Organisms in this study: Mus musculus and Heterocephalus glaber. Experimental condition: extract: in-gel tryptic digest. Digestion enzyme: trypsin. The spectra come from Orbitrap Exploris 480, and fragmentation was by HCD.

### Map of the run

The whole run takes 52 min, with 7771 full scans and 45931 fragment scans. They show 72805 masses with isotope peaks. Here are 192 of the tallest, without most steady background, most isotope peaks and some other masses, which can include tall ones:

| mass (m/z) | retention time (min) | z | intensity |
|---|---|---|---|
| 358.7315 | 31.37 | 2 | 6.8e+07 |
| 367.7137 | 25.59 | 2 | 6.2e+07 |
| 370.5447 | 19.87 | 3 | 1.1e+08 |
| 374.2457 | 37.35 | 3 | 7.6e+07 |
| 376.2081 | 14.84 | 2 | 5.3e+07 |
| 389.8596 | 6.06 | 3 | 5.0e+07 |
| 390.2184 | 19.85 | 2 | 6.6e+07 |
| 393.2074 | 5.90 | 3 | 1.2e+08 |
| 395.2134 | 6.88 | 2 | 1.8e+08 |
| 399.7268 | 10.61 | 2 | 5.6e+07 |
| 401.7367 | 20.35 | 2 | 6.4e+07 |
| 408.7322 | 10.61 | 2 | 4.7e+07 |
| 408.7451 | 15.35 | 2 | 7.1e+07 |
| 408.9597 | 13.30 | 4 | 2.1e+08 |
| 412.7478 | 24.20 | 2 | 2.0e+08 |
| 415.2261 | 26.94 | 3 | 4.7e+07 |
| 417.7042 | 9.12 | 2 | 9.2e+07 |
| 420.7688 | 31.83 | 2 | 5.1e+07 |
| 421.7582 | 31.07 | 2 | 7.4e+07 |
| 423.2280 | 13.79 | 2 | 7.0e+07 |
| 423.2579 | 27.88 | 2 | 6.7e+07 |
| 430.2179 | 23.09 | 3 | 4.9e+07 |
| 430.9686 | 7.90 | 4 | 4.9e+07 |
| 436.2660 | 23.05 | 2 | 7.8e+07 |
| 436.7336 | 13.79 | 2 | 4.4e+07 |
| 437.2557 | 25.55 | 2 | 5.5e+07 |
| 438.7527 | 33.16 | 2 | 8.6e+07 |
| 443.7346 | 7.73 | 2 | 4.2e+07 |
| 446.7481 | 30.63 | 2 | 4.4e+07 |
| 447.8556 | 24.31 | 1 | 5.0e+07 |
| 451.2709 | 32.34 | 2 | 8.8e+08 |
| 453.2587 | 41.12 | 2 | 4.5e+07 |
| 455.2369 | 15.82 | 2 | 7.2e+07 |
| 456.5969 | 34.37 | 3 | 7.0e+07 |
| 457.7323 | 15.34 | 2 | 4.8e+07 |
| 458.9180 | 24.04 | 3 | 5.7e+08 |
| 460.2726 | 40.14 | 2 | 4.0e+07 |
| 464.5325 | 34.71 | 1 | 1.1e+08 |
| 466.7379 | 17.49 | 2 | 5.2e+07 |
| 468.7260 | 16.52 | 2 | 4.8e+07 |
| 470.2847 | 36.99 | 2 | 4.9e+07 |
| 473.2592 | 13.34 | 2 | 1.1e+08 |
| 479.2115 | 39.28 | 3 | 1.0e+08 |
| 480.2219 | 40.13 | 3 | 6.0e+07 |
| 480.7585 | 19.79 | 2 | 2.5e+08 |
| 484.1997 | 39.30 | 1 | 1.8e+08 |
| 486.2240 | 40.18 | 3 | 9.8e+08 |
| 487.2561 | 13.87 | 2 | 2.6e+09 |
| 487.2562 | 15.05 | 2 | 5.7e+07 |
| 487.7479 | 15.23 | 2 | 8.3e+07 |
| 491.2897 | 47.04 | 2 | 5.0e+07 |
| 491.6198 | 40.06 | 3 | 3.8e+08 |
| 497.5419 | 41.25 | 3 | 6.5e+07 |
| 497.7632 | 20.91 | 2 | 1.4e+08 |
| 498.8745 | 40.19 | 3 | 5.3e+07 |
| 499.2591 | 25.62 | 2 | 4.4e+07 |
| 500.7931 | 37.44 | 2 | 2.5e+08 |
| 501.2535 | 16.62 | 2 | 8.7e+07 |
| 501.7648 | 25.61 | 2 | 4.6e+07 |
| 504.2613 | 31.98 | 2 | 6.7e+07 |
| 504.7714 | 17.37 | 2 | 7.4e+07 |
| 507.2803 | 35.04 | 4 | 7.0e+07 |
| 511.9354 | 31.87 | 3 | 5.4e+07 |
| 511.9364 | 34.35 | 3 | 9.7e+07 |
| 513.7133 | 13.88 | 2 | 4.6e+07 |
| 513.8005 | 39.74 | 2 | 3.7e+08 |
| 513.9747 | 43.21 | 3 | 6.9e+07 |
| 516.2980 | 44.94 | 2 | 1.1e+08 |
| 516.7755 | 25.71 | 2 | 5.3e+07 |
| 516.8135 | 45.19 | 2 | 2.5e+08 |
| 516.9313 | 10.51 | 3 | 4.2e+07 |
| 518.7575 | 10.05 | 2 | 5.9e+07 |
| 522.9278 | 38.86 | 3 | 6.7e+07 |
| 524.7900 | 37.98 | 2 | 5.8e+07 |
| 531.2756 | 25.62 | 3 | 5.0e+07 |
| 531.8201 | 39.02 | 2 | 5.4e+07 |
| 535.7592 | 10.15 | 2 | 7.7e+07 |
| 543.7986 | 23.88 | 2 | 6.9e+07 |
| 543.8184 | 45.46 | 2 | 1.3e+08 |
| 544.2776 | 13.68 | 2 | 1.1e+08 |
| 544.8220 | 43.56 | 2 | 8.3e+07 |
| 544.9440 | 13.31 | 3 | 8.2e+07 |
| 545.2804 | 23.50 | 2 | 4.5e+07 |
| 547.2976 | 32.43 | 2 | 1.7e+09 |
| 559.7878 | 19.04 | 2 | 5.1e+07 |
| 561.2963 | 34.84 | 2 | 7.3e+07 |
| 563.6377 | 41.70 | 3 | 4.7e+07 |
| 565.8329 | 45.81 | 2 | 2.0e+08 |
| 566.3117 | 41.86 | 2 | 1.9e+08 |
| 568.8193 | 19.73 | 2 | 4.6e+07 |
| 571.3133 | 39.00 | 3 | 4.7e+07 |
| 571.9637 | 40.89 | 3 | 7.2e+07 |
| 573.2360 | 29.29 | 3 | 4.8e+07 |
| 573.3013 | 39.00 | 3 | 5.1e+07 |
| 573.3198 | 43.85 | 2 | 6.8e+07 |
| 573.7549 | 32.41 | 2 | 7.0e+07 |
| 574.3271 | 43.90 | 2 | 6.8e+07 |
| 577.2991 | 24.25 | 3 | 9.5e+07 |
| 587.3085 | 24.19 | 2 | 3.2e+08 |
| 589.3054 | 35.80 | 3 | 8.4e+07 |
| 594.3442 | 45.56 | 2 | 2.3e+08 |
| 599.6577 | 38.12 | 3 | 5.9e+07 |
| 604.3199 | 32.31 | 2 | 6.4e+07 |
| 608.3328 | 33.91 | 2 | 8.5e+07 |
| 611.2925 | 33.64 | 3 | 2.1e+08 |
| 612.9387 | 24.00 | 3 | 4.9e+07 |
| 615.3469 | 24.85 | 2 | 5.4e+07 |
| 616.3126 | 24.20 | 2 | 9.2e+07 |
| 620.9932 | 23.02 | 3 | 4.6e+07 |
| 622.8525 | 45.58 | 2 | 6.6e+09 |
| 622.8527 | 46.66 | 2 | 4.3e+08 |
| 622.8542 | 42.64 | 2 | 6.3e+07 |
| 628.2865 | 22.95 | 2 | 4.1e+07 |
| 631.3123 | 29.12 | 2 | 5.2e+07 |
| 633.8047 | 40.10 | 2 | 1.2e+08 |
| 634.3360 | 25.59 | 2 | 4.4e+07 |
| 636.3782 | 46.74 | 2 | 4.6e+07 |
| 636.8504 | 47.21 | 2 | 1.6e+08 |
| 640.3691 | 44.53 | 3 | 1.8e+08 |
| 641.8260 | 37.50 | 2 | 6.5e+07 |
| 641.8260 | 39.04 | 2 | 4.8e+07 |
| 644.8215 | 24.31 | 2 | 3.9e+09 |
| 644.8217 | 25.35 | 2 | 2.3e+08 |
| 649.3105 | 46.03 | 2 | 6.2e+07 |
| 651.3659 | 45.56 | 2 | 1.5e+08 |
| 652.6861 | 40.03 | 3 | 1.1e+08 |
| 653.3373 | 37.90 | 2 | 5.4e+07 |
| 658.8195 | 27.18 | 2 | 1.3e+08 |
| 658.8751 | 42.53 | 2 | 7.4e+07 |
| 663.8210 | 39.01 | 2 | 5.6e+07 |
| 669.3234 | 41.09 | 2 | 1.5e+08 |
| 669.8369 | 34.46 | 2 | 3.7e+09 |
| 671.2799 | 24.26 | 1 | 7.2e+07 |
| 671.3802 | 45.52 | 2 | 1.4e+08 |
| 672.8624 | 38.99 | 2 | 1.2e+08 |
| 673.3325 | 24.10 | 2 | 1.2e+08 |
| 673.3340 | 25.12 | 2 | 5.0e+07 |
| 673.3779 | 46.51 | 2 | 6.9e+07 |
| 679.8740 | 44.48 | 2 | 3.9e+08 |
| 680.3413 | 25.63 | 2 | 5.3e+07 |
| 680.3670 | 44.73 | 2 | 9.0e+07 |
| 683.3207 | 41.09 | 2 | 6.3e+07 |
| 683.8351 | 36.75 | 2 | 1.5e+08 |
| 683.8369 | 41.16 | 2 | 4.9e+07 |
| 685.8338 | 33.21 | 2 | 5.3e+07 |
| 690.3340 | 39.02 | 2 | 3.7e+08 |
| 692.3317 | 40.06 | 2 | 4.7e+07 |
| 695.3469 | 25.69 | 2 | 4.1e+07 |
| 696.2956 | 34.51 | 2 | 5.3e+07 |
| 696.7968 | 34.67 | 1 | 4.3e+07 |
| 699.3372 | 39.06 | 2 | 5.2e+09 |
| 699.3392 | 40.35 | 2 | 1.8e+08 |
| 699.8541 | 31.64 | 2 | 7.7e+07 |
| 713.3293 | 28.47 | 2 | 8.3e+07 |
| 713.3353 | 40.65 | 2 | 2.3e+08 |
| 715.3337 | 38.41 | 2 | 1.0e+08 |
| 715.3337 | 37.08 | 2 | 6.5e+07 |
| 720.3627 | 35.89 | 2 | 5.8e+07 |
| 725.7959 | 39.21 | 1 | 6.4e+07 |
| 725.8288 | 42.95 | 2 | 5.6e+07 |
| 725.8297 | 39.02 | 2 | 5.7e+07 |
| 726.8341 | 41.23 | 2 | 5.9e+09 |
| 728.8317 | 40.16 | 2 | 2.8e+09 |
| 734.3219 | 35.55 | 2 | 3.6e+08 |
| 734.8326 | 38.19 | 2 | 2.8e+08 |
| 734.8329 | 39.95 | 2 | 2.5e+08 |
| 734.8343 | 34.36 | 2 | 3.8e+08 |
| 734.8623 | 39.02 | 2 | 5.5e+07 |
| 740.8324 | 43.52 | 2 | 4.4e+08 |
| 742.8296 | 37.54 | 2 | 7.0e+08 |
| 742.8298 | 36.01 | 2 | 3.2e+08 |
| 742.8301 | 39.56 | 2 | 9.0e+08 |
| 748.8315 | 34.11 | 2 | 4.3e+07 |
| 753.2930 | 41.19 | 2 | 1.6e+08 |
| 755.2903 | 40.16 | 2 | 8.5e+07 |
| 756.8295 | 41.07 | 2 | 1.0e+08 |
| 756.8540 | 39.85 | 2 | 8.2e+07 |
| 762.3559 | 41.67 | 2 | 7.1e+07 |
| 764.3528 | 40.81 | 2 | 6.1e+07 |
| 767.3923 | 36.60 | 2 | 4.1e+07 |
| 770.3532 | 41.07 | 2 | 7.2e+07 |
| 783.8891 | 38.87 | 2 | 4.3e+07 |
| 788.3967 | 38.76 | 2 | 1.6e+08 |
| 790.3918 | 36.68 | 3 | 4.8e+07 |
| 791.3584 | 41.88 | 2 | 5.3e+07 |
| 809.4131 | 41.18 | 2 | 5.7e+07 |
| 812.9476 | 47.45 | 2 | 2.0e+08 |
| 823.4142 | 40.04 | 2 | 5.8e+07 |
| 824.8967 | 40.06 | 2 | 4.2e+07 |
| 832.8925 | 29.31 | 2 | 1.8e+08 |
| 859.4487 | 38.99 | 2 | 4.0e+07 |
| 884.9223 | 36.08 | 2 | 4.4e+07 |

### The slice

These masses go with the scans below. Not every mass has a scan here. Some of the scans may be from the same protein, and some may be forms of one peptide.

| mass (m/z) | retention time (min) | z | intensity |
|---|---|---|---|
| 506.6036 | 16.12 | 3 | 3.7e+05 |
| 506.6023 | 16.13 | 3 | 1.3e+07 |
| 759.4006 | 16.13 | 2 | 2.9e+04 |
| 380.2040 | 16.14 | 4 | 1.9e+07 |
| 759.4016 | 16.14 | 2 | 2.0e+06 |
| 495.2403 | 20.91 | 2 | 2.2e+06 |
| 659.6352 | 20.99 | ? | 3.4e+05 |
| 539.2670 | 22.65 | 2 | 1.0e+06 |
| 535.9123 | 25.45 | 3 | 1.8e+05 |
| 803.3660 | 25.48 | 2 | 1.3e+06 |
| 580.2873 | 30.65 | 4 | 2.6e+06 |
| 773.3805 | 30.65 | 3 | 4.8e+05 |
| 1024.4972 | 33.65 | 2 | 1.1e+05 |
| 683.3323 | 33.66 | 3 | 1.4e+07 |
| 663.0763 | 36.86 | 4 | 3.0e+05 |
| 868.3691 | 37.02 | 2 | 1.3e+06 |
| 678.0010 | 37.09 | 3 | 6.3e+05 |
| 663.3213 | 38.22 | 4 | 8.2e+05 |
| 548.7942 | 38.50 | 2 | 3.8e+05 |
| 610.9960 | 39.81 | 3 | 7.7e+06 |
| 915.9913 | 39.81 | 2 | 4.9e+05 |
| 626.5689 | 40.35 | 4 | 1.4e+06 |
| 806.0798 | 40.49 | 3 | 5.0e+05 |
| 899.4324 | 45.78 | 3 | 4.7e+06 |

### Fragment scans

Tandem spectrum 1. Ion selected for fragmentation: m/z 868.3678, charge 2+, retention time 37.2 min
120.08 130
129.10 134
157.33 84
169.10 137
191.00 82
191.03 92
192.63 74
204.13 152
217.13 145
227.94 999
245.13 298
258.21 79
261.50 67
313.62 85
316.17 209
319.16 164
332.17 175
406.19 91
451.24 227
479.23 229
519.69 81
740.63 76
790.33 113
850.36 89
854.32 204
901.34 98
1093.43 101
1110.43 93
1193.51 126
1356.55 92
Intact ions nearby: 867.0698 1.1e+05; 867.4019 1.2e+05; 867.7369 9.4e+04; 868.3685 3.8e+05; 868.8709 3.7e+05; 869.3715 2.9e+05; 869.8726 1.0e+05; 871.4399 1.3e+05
Candidates:
  FPAYFQQGDM[+15.9949]ESN[+0.9840]GK | secure, 99%
Annotated peaks: y2 = 204.13, y3 = 319.16, y4 = 406.19, y8 = 854.32, y10 = 1110.43, b2 = 245.13, b3 = 316.17, b4 = 479.23, y1-H2O = 129.10, y8-CH4SO = 790.33, y11-CH4SO = 1193.51, a2 = 217.13, a4 = 451.24, imm F = 120.08

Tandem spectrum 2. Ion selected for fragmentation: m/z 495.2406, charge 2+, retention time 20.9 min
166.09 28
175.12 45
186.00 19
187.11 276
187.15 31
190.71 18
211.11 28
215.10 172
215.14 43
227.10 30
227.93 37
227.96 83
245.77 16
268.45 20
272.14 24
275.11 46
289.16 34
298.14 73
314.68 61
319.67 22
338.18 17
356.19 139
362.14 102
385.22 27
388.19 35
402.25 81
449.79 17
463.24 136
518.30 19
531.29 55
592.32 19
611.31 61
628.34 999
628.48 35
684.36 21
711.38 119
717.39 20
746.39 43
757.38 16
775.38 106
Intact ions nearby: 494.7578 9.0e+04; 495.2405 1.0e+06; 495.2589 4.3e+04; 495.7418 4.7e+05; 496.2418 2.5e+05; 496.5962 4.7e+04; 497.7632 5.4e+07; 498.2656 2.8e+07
Candidates:
  DVM[+15.9949]PEINR | secure, 99%
Annotated peaks: y1 = 175.12, y2 = 289.16, y3 = 402.25, y4 = 531.29, y5 = 628.34, y5 2+ = 314.68, y6 = 775.38, y6 2+ = 388.19, b2 = 215.10, b3 = 362.14, y2-NH3 = 272.14, y3-NH3 = 385.22, y5-NH3 = 611.31, y6-CH4SO = 711.38, y6-CH4SO 2+ = 356.19, b3-CH4SO = 298.14, a2 = 187.11, p-CH4SO 2+ = 463.24, internal-PE = 227.10

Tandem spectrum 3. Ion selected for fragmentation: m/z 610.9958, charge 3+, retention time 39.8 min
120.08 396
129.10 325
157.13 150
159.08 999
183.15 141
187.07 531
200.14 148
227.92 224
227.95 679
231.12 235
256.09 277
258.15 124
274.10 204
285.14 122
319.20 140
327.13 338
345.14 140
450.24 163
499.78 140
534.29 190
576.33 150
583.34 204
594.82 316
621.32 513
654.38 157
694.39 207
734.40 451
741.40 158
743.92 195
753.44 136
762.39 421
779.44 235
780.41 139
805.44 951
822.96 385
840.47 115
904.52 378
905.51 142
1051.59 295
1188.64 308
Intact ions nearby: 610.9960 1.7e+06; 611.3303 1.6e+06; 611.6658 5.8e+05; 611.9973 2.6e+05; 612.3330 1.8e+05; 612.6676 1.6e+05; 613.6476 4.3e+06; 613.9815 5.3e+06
Candidates:
  DASAVAKHFVALSTNTAK | secure, 99%
Annotated peaks: y3 = 319.20, y5 = 534.29, y6 = 621.32, y7 = 734.40, y8 = 805.44, y9 = 904.52, y10 = 1051.59, y11 = 1188.64, y11 2+ = 594.82, y13 2+ = 694.39, y14 2+ = 743.92, y15 2+ = 779.44, y16 2+ = 822.96, b2 = 187.07, b3 = 274.10, b4 = 345.14, b8 = 780.41, y1-H2O = 129.10, y2-H2O = 200.14, b3-H2O = 256.09, b4-H2O = 327.13, b8-H2O = 762.39, a2 = 159.08, internal-SAV = 258.15, internal-HF = 285.14, imm F = 120.08

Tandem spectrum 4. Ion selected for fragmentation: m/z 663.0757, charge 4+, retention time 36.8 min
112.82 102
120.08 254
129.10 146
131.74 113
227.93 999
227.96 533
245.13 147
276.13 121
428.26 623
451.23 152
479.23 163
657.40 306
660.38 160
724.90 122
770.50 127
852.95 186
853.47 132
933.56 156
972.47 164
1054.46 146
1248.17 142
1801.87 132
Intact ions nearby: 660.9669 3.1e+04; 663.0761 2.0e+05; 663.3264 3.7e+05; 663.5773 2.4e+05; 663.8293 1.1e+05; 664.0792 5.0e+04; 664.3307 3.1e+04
Candidates:
  FPAYFQQGDM[+15.9949]ESNGKYITKPGVR | probable, 90%
Annotated peaks: y4 = 428.26, y6 = 657.40, y7 = 770.50, y8 = 933.56, y12 2+ = 660.38, y13 2+ = 724.90, b2 = 245.13, b4 = 479.23, b9 = 1054.46, a4 = 451.23, internal-FQ = 276.13, imm F = 120.08

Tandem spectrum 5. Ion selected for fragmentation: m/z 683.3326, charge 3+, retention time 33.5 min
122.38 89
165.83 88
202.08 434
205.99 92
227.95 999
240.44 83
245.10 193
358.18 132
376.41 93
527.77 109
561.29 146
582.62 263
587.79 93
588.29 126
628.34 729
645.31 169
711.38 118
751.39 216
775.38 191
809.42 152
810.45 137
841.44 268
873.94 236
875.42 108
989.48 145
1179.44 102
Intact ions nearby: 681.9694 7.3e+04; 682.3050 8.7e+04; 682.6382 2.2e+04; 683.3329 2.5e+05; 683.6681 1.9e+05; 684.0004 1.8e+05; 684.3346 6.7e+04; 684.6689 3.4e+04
Candidates:
  SNTPM[+15.9949]LVDGKDVM[+15.9949]PEINR | probable, 90%
Annotated peaks: y5 = 628.34, y6 = 775.38, y8 = 989.48, y10 2+ = 587.79, y11 2+ = 645.31, y13 2+ = 751.39, y15 3+ = 582.62, b2 = 202.08, y6-CH4SO = 711.38, y7-CH4SO = 810.45, internal-PM[+15.9949]L = 358.18, y10 2+ iso1 = 588.29

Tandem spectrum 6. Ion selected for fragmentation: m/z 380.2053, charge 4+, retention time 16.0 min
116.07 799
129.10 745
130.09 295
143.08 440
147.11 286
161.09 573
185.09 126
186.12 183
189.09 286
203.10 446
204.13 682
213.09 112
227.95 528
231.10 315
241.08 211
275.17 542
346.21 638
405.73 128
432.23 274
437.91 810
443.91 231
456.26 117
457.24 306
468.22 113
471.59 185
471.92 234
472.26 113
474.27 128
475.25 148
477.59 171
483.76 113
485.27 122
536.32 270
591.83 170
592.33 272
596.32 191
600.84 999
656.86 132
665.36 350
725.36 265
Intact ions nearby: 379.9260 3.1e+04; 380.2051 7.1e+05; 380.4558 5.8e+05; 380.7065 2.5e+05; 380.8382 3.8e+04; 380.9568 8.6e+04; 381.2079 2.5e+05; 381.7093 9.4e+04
Candidates:
  STEEARKELQAAGK | secure, 99%
Annotated peaks: y1 = 147.11, y2 = 204.13, y3 = 275.17, y4 = 346.21, y5 = 474.27, y10 2+ = 536.32, y11 2+ = 600.84, y12 2+ = 665.36, y12 3+ = 443.91, y13 3+ = 477.59, b2 = 189.09, y1-H2O = 129.10, y1-NH3 = 130.09, y2-H2O = 186.12, y5-NH3 = 457.24, y11-H2O 2+ = 591.83, y11-NH3 2+ = 592.33, a2 = 161.09, internal-AA = 143.08, internal-TE-CO = 203.10, internal-TE-H2O = 213.09, internal-TE = 231.10

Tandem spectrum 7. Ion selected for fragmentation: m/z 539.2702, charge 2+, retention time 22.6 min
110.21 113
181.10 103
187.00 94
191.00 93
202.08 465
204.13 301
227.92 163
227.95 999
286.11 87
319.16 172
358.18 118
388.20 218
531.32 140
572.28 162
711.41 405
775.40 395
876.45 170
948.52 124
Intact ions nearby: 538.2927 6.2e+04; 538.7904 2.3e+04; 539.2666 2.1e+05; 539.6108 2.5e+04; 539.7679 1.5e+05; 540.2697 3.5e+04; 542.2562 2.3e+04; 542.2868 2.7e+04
Candidates:
  SNTPM[+15.9949]LVDGK | probable, 90%
Annotated peaks: y2 = 204.13, y3 = 319.16, y5 = 531.32, y7 = 775.40, y7 2+ = 388.20, y8 = 876.45, b2 = 202.08, y7-CH4SO = 711.41, internal-PM[+15.9949]L = 358.18, internal-PM[+15.9949]LVD = 572.28

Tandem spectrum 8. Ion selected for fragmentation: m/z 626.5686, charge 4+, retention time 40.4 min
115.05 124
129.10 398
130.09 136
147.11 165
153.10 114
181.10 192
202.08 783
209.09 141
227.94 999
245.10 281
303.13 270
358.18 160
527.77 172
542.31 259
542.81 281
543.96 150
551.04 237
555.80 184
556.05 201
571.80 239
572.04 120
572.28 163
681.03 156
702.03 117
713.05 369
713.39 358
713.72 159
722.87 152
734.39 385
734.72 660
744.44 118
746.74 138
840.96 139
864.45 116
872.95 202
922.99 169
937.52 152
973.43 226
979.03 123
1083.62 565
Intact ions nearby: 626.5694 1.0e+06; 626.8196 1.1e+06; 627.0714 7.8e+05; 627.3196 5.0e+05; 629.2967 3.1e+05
Against scan 5, this peptide measures about 455.27 Da heavier. Recurring here: scan 5's b2. Moved by the same mass, divided by the ion's charge: that scan's y5 to 1083.62 (y9 here), y11 2+ to 872.95 (y15 2+ here), y13 2+ to 979.03 (y17 2+ here), y15 3+ to 734.39 (y19 3+ here).
Candidates:
  SNTPM[+15.9949]LVDGKDVM[+15.9949]PEINRVLDK | probable, 90%
Annotated peaks: y1 = 147.11, y6 = 744.44, y9 = 1083.62, y9 2+ = 542.31, y12 2+ = 722.87, y14 3+ = 543.96, y15 2+ = 872.95, y17 2+ = 979.03, y18 3+ = 702.03, y19 3+ = 734.39, y19 4+ = 551.04, b2 = 202.08, b3 = 303.13, y1-H2O = 129.10, y1-NH3 = 130.09, y15-CH4SO 2+ = 840.96, y15-NH3 2+ = 864.45, internal-PM[+15.9949]L = 358.18, internal-PM[+15.9949]LVD = 572.28, y9 2+ iso1 = 542.81, y19 3+ iso1 = 734.72

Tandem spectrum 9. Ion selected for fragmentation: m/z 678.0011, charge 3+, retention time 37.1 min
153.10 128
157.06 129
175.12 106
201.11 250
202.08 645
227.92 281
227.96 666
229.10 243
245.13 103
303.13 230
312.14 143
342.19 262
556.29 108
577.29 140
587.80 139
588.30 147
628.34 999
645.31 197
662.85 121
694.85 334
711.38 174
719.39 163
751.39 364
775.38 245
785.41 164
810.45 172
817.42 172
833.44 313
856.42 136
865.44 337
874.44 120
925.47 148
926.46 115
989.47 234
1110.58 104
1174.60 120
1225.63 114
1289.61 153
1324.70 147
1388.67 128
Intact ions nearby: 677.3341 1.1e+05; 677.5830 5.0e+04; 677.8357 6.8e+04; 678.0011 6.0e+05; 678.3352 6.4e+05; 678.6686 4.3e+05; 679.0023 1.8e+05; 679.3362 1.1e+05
Compared with scan 5, this peptide measures about 15.99 Da lighter. The peaks in common include scan 5's b2, y5, y6, y8, y11 2+ and y13 2+. Moved by the same mass, divided by the ion's charge: that scan's y15 3+ to 577.29.
Candidates:
  SNTPMLVDGKDVM[+15.9949]PEINR | secure, 99%
Annotated peaks: y1 = 175.12, y5 = 628.34, y6 = 775.38, y7 = 874.44, y8 = 989.47, y10 = 1174.60, y10 2+ = 587.80, y11 = 1289.61, y11 2+ = 645.31, y12 = 1388.67, y12 2+ = 694.85, y13 2+ = 751.39, y15 2+ = 865.44, y15 3+ = 577.29, b2 = 202.08, b3 = 303.13, y6-CH4SO = 711.38, y7-CH4SO = 810.45, y8-CH4SO = 925.47, y12-CH4SO 2+ = 662.85, y13-CH4SO 2+ = 719.39, y15-CH4SO 2+ = 833.44, internal-PM-CO = 201.11, internal-PM = 229.10, internal-ML = 245.13, internal-PML = 342.19, y10 2+ iso1 = 588.30

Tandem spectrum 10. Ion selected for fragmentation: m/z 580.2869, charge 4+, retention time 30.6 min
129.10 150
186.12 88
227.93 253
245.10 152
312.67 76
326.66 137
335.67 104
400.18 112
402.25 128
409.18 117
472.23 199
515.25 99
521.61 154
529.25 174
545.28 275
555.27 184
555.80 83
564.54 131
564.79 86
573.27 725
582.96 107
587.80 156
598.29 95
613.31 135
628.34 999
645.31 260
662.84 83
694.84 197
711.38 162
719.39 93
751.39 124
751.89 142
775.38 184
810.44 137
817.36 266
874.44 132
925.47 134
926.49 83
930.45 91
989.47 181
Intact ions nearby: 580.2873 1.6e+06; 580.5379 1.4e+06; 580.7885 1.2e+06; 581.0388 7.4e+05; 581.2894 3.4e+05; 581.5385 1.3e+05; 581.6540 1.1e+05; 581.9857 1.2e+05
Against scan 5, the neutral mass is about 270.14 Da heavier. The peaks in common include scan 5's y5, y6, y8, y10 2+, y11 2+ and y13 2+. Shifted by that mass: that scan's b2 to 472.23 (b4 here).
Candidates:
  NRSNTPM[+15.9949]LVDGKDVM[+15.9949]PEINR | secure, 99%
Annotated peaks: y3 = 402.25, y5 = 628.34, y6 = 775.38, y7 = 874.44, y8 = 989.47, y10 2+ = 587.80, y11 2+ = 645.31, y12 2+ = 694.84, y13 2+ = 751.39, b4 = 472.23, b5 = 573.27, b6 2+ = 335.67, b7 = 817.36, b7 2+ = 409.18, b8 = 930.45, b14 3+ = 515.25, y6-CH4SO = 711.38, y8-CH4SO = 925.47, y10-CH4SO 2+ = 555.80, y11-CH4SO 2+ = 613.31, y12-CH4SO 2+ = 662.84, y13-CH4SO 2+ = 719.39, b5-H2O = 555.27, b6-H2O 2+ = 326.66, b7-H2O 2+ = 400.18, a5 = 545.28, internal-GK = 186.12, internal-PM[+15.9949] = 245.10

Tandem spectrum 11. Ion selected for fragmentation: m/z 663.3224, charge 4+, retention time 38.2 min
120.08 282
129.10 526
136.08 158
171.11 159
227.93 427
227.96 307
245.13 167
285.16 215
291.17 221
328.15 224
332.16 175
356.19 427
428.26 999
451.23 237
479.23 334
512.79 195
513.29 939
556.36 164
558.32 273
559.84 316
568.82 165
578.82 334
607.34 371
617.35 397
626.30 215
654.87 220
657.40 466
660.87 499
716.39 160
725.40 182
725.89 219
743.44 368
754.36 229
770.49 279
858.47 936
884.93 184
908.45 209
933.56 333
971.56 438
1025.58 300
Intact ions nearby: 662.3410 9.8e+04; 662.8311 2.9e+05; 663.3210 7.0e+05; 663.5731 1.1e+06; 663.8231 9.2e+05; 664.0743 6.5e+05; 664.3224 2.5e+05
Compared with scan 4, this peptide measures about 0.99 Da heavier. The peaks in common include that scan's b2, b4, y4, y6, y7 and y8. Moved by the same mass, divided by the ion's charge: that scan's y12 2+ to 660.87, y13 2+ to 725.40.
Candidates:
  FPAYFQQGDM[+15.9949]ESN[+0.9840]GKYITKPGVR | secure, 98%
Annotated peaks: y4 = 428.26, y5 = 556.36, y6 = 657.40, y7 = 770.49, y8 = 933.56, y10 2+ = 559.84, y11 2+ = 617.35, y12 2+ = 660.87, y13 2+ = 725.40, y16 2+ = 884.93, b2 = 245.13, b4 = 479.23, b5 = 626.30, b6 = 754.36, y13-H2O 2+ = 716.39, a4 = 451.23, internal-PAY = 332.16, imm F = 120.08, imm Y = 136.08, y13 2+ iso1 = 725.89

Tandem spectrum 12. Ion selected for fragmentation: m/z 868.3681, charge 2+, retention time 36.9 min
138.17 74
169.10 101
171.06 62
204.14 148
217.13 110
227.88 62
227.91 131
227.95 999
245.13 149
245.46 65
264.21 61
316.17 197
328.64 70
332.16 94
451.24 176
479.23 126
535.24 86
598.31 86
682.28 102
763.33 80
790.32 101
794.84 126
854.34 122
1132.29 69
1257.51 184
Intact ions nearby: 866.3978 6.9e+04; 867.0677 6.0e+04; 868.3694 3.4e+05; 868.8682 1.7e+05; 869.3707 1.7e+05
Same precursor as scan 1 and at about the same time. Recurring here: that scan's b2, b3, b4, y2 and y8.
Candidates:
  FPAYFQQGDM[+15.9949]ESN[+0.9840]GK | secure, 98%
Annotated peaks: y2 = 204.14, y5 = 535.24, y6 = 682.28, y8 = 854.34, y11 = 1257.51, y14 2+ = 794.84, b2 = 245.13, b3 = 316.17, b4 = 479.23, y8-CH4SO = 790.32, a2 = 217.13, a4 = 451.24, internal-PAY = 332.16

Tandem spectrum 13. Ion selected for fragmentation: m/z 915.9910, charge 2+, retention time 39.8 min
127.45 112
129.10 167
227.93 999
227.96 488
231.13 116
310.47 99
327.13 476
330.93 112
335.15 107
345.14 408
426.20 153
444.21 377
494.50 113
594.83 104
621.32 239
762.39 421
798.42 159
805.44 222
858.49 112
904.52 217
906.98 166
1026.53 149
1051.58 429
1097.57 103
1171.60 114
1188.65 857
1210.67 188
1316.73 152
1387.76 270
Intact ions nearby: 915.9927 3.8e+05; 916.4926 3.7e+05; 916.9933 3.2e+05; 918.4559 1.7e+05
The same neutral mass as scan 3, in a different charge state and at about the same time. The peaks in common include scan 3's b4, y6, y8, y9, y10, y11 and y11 2+.
Candidates:
  DASAVAKHFVALSTNTAK | secure, 99%
Annotated peaks: y6 = 621.32, y8 = 805.44, y9 = 904.52, y10 = 1051.58, y11 = 1188.65, y11 2+ = 594.83, y12 = 1316.73, y13 = 1387.76, y17 2+ = 858.49, b4 = 345.14, b5 = 444.21, b10 = 1026.53, b11 = 1097.57, b12 = 1210.67, y1-H2O = 129.10, y11-NH3 = 1171.60, b4-H2O = 327.13, b5-H2O = 426.20, b8-H2O = 762.39, b16-H2O 2+ = 798.42, p-H2O 2+ = 906.98

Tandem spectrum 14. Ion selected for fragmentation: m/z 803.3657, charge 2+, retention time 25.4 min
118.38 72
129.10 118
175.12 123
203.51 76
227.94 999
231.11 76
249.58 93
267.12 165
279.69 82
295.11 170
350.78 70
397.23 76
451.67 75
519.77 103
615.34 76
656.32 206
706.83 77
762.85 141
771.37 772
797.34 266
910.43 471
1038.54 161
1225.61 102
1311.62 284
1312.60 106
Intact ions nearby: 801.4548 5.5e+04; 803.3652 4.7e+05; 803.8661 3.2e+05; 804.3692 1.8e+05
Candidates:
  M[+15.9949]FSGEKINYTEDR | probable, 90%
Annotated peaks: y1 = 175.12, y6 = 797.34, y7 = 910.43, y8 = 1038.54, y8 2+ = 519.77, y11 = 1311.62, y11 2+ = 656.32, b2 = 295.11, b2-CH4SO = 231.11, a2 = 267.12, p-CH4SO 2+ = 771.37

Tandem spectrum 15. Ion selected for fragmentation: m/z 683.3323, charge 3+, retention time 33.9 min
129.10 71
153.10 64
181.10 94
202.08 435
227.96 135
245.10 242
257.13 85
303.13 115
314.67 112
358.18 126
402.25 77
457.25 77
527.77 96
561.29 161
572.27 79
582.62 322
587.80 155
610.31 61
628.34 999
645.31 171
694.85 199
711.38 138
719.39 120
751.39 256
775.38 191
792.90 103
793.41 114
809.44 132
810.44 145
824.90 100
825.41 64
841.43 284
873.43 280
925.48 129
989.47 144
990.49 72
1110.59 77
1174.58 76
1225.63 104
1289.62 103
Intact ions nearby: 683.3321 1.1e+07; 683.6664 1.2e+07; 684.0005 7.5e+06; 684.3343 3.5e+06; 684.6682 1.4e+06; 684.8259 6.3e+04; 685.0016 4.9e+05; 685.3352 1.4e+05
Same precursor as scan 5 and at about the same time. Recurring here: that scan's b2, y5, y6, y8, y10 2+, y11 2+, y13 2+ and y15 3+.
Candidates:
  SNTPM[+15.9949]LVDGKDVM[+15.9949]PEINR | secure, 99%
Annotated peaks: y3 = 402.25, y5 = 628.34, y5 2+ = 314.67, y6 = 775.38, y8 = 989.47, y10 = 1174.58, y10 2+ = 587.80, y11 = 1289.62, y11 2+ = 645.31, y12 2+ = 694.85, y13 2+ = 751.39, y14 2+ = 824.90, y15 2+ = 873.43, y15 3+ = 582.62, b2 = 202.08, b3 = 303.13, y6-CH4SO = 711.38, y8-CH4SO = 925.48, y10-CH4SO = 1110.59, y11-CH4SO = 1225.63, y13-CH4SO 2+ = 719.39, y14-CH4SO 2+ = 792.90, y15-CH4SO 2+ = 841.43, internal-PM[+15.9949] = 245.10, internal-PM[+15.9949]L = 358.18, internal-PM[+15.9949]LV = 457.25, internal-PM[+15.9949]LVD = 572.27, y14-CH4SO 2+ iso1 = 793.41

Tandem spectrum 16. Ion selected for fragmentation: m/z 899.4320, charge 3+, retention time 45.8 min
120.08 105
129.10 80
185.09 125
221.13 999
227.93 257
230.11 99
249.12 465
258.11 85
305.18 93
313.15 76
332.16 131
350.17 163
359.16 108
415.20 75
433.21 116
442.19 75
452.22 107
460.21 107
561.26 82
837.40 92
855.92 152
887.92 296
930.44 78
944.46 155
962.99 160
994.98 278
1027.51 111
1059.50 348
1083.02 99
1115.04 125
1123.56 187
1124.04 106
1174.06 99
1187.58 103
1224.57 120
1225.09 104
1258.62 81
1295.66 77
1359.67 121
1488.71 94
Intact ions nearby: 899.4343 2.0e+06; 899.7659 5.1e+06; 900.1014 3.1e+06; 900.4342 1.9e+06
Candidates:
  TFTTQETITNAETAKEW[+31.9898]FLM[+15.9949]SAK | probable, 85%
  something else | outside chance, 15%
Annotated peaks: y3 = 305.18, y4 = 452.22, y7 = 930.44, y9 = 1187.58, y10 = 1258.62, y11 = 1359.67, y12 = 1488.71, y14 2+ = 837.40, y15 2+ = 887.92, y16 2+ = 944.46, y17 2+ = 994.98, y18 2+ = 1059.50, y20 2+ = 1174.06, y21 2+ = 1224.57, b2 = 249.12, b3 = 350.17, y1-H2O = 129.10, y11-CH4SO = 1295.66, y15-CH4SO 2+ = 855.92, y17-CH4SO 2+ = 962.99, y18-CH4SO 2+ = 1027.51, y19-NH3 2+ = 1115.04, b3-H2O = 332.16, b4-H2O = 433.21, b5-H2O = 561.26, a2 = 221.13, internal-TQ = 230.11, internal-QE = 258.11, internal-TQE = 359.16, internal-TTQE = 460.21, imm F = 120.08

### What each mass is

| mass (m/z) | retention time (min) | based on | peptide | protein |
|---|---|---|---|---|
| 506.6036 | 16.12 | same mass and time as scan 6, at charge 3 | STEEARKELQAAGK | Gpi |
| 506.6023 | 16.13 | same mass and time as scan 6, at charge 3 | STEEARKELQAAGK | Gpi |
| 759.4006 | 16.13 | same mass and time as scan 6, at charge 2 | STEEARKELQAAGK | Gpi |
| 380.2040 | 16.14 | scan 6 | STEEARKELQAAGK | Gpi |
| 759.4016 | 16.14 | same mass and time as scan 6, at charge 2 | STEEARKELQAAGK | Gpi |
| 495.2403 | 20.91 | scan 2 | DVM[+15.9949]PEINR | Gpi |
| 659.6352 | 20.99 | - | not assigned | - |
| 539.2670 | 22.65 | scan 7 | SNTPM[+15.9949]LVDGK | Gpi |
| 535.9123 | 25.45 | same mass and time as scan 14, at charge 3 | M[+15.9949]FSGEKINYTEDR | Gpi |
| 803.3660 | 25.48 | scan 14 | M[+15.9949]FSGEKINYTEDR | Gpi |
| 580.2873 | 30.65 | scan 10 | NRSNTPM[+15.9949]LVDGKDVM[+15.9949]PEINR | Gpi |
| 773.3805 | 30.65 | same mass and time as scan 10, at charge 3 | NRSNTPM[+15.9949]LVDGKDVM[+15.9949]PEINR | Gpi |
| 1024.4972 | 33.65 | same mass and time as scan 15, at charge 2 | SNTPM[+15.9949]LVDGKDVM[+15.9949]PEINR | Gpi |
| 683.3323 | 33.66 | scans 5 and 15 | SNTPM[+15.9949]LVDGKDVM[+15.9949]PEINR | Gpi |
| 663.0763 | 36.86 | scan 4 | FPAYFQQGDM[+15.9949]ESNGKYITKPGVR | Gpi |
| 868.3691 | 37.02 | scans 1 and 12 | FPAYFQQGDM[+15.9949]ESN[+0.9840]GK | Gpi |
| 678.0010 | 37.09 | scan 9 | SNTPMLVDGKDVM[+15.9949]PEINR | Gpi |
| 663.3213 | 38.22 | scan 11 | FPAYFQQGDM[+15.9949]ESN[+0.9840]GKYITKPGVR | Gpi |
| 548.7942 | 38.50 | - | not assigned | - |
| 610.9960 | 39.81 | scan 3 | DASAVAKHFVALSTNTAK | Gpi |
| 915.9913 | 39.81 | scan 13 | DASAVAKHFVALSTNTAK | Gpi |
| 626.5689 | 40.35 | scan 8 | SNTPM[+15.9949]LVDGKDVM[+15.9949]PEINRVLDK | Gpi |
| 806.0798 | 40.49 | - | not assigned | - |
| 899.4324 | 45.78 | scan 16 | TFTTQETITNAETAKEW[+31.9898]FLM[+15.9949]SAK | Gpi |

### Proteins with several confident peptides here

- Scans 1, 2, 3, 4, 5, 6, 7, 8, 9, 10, 11, 12, 13, 14, 15 and 16: 11 peptides of Glucose-6-phosphate isomerase (Gpi, A0AAX6RH59, Heterocephalus glaber). These scans cover residues 84-96, 105-128, 212-252, 374-396 and 467-480 of its 584 residues.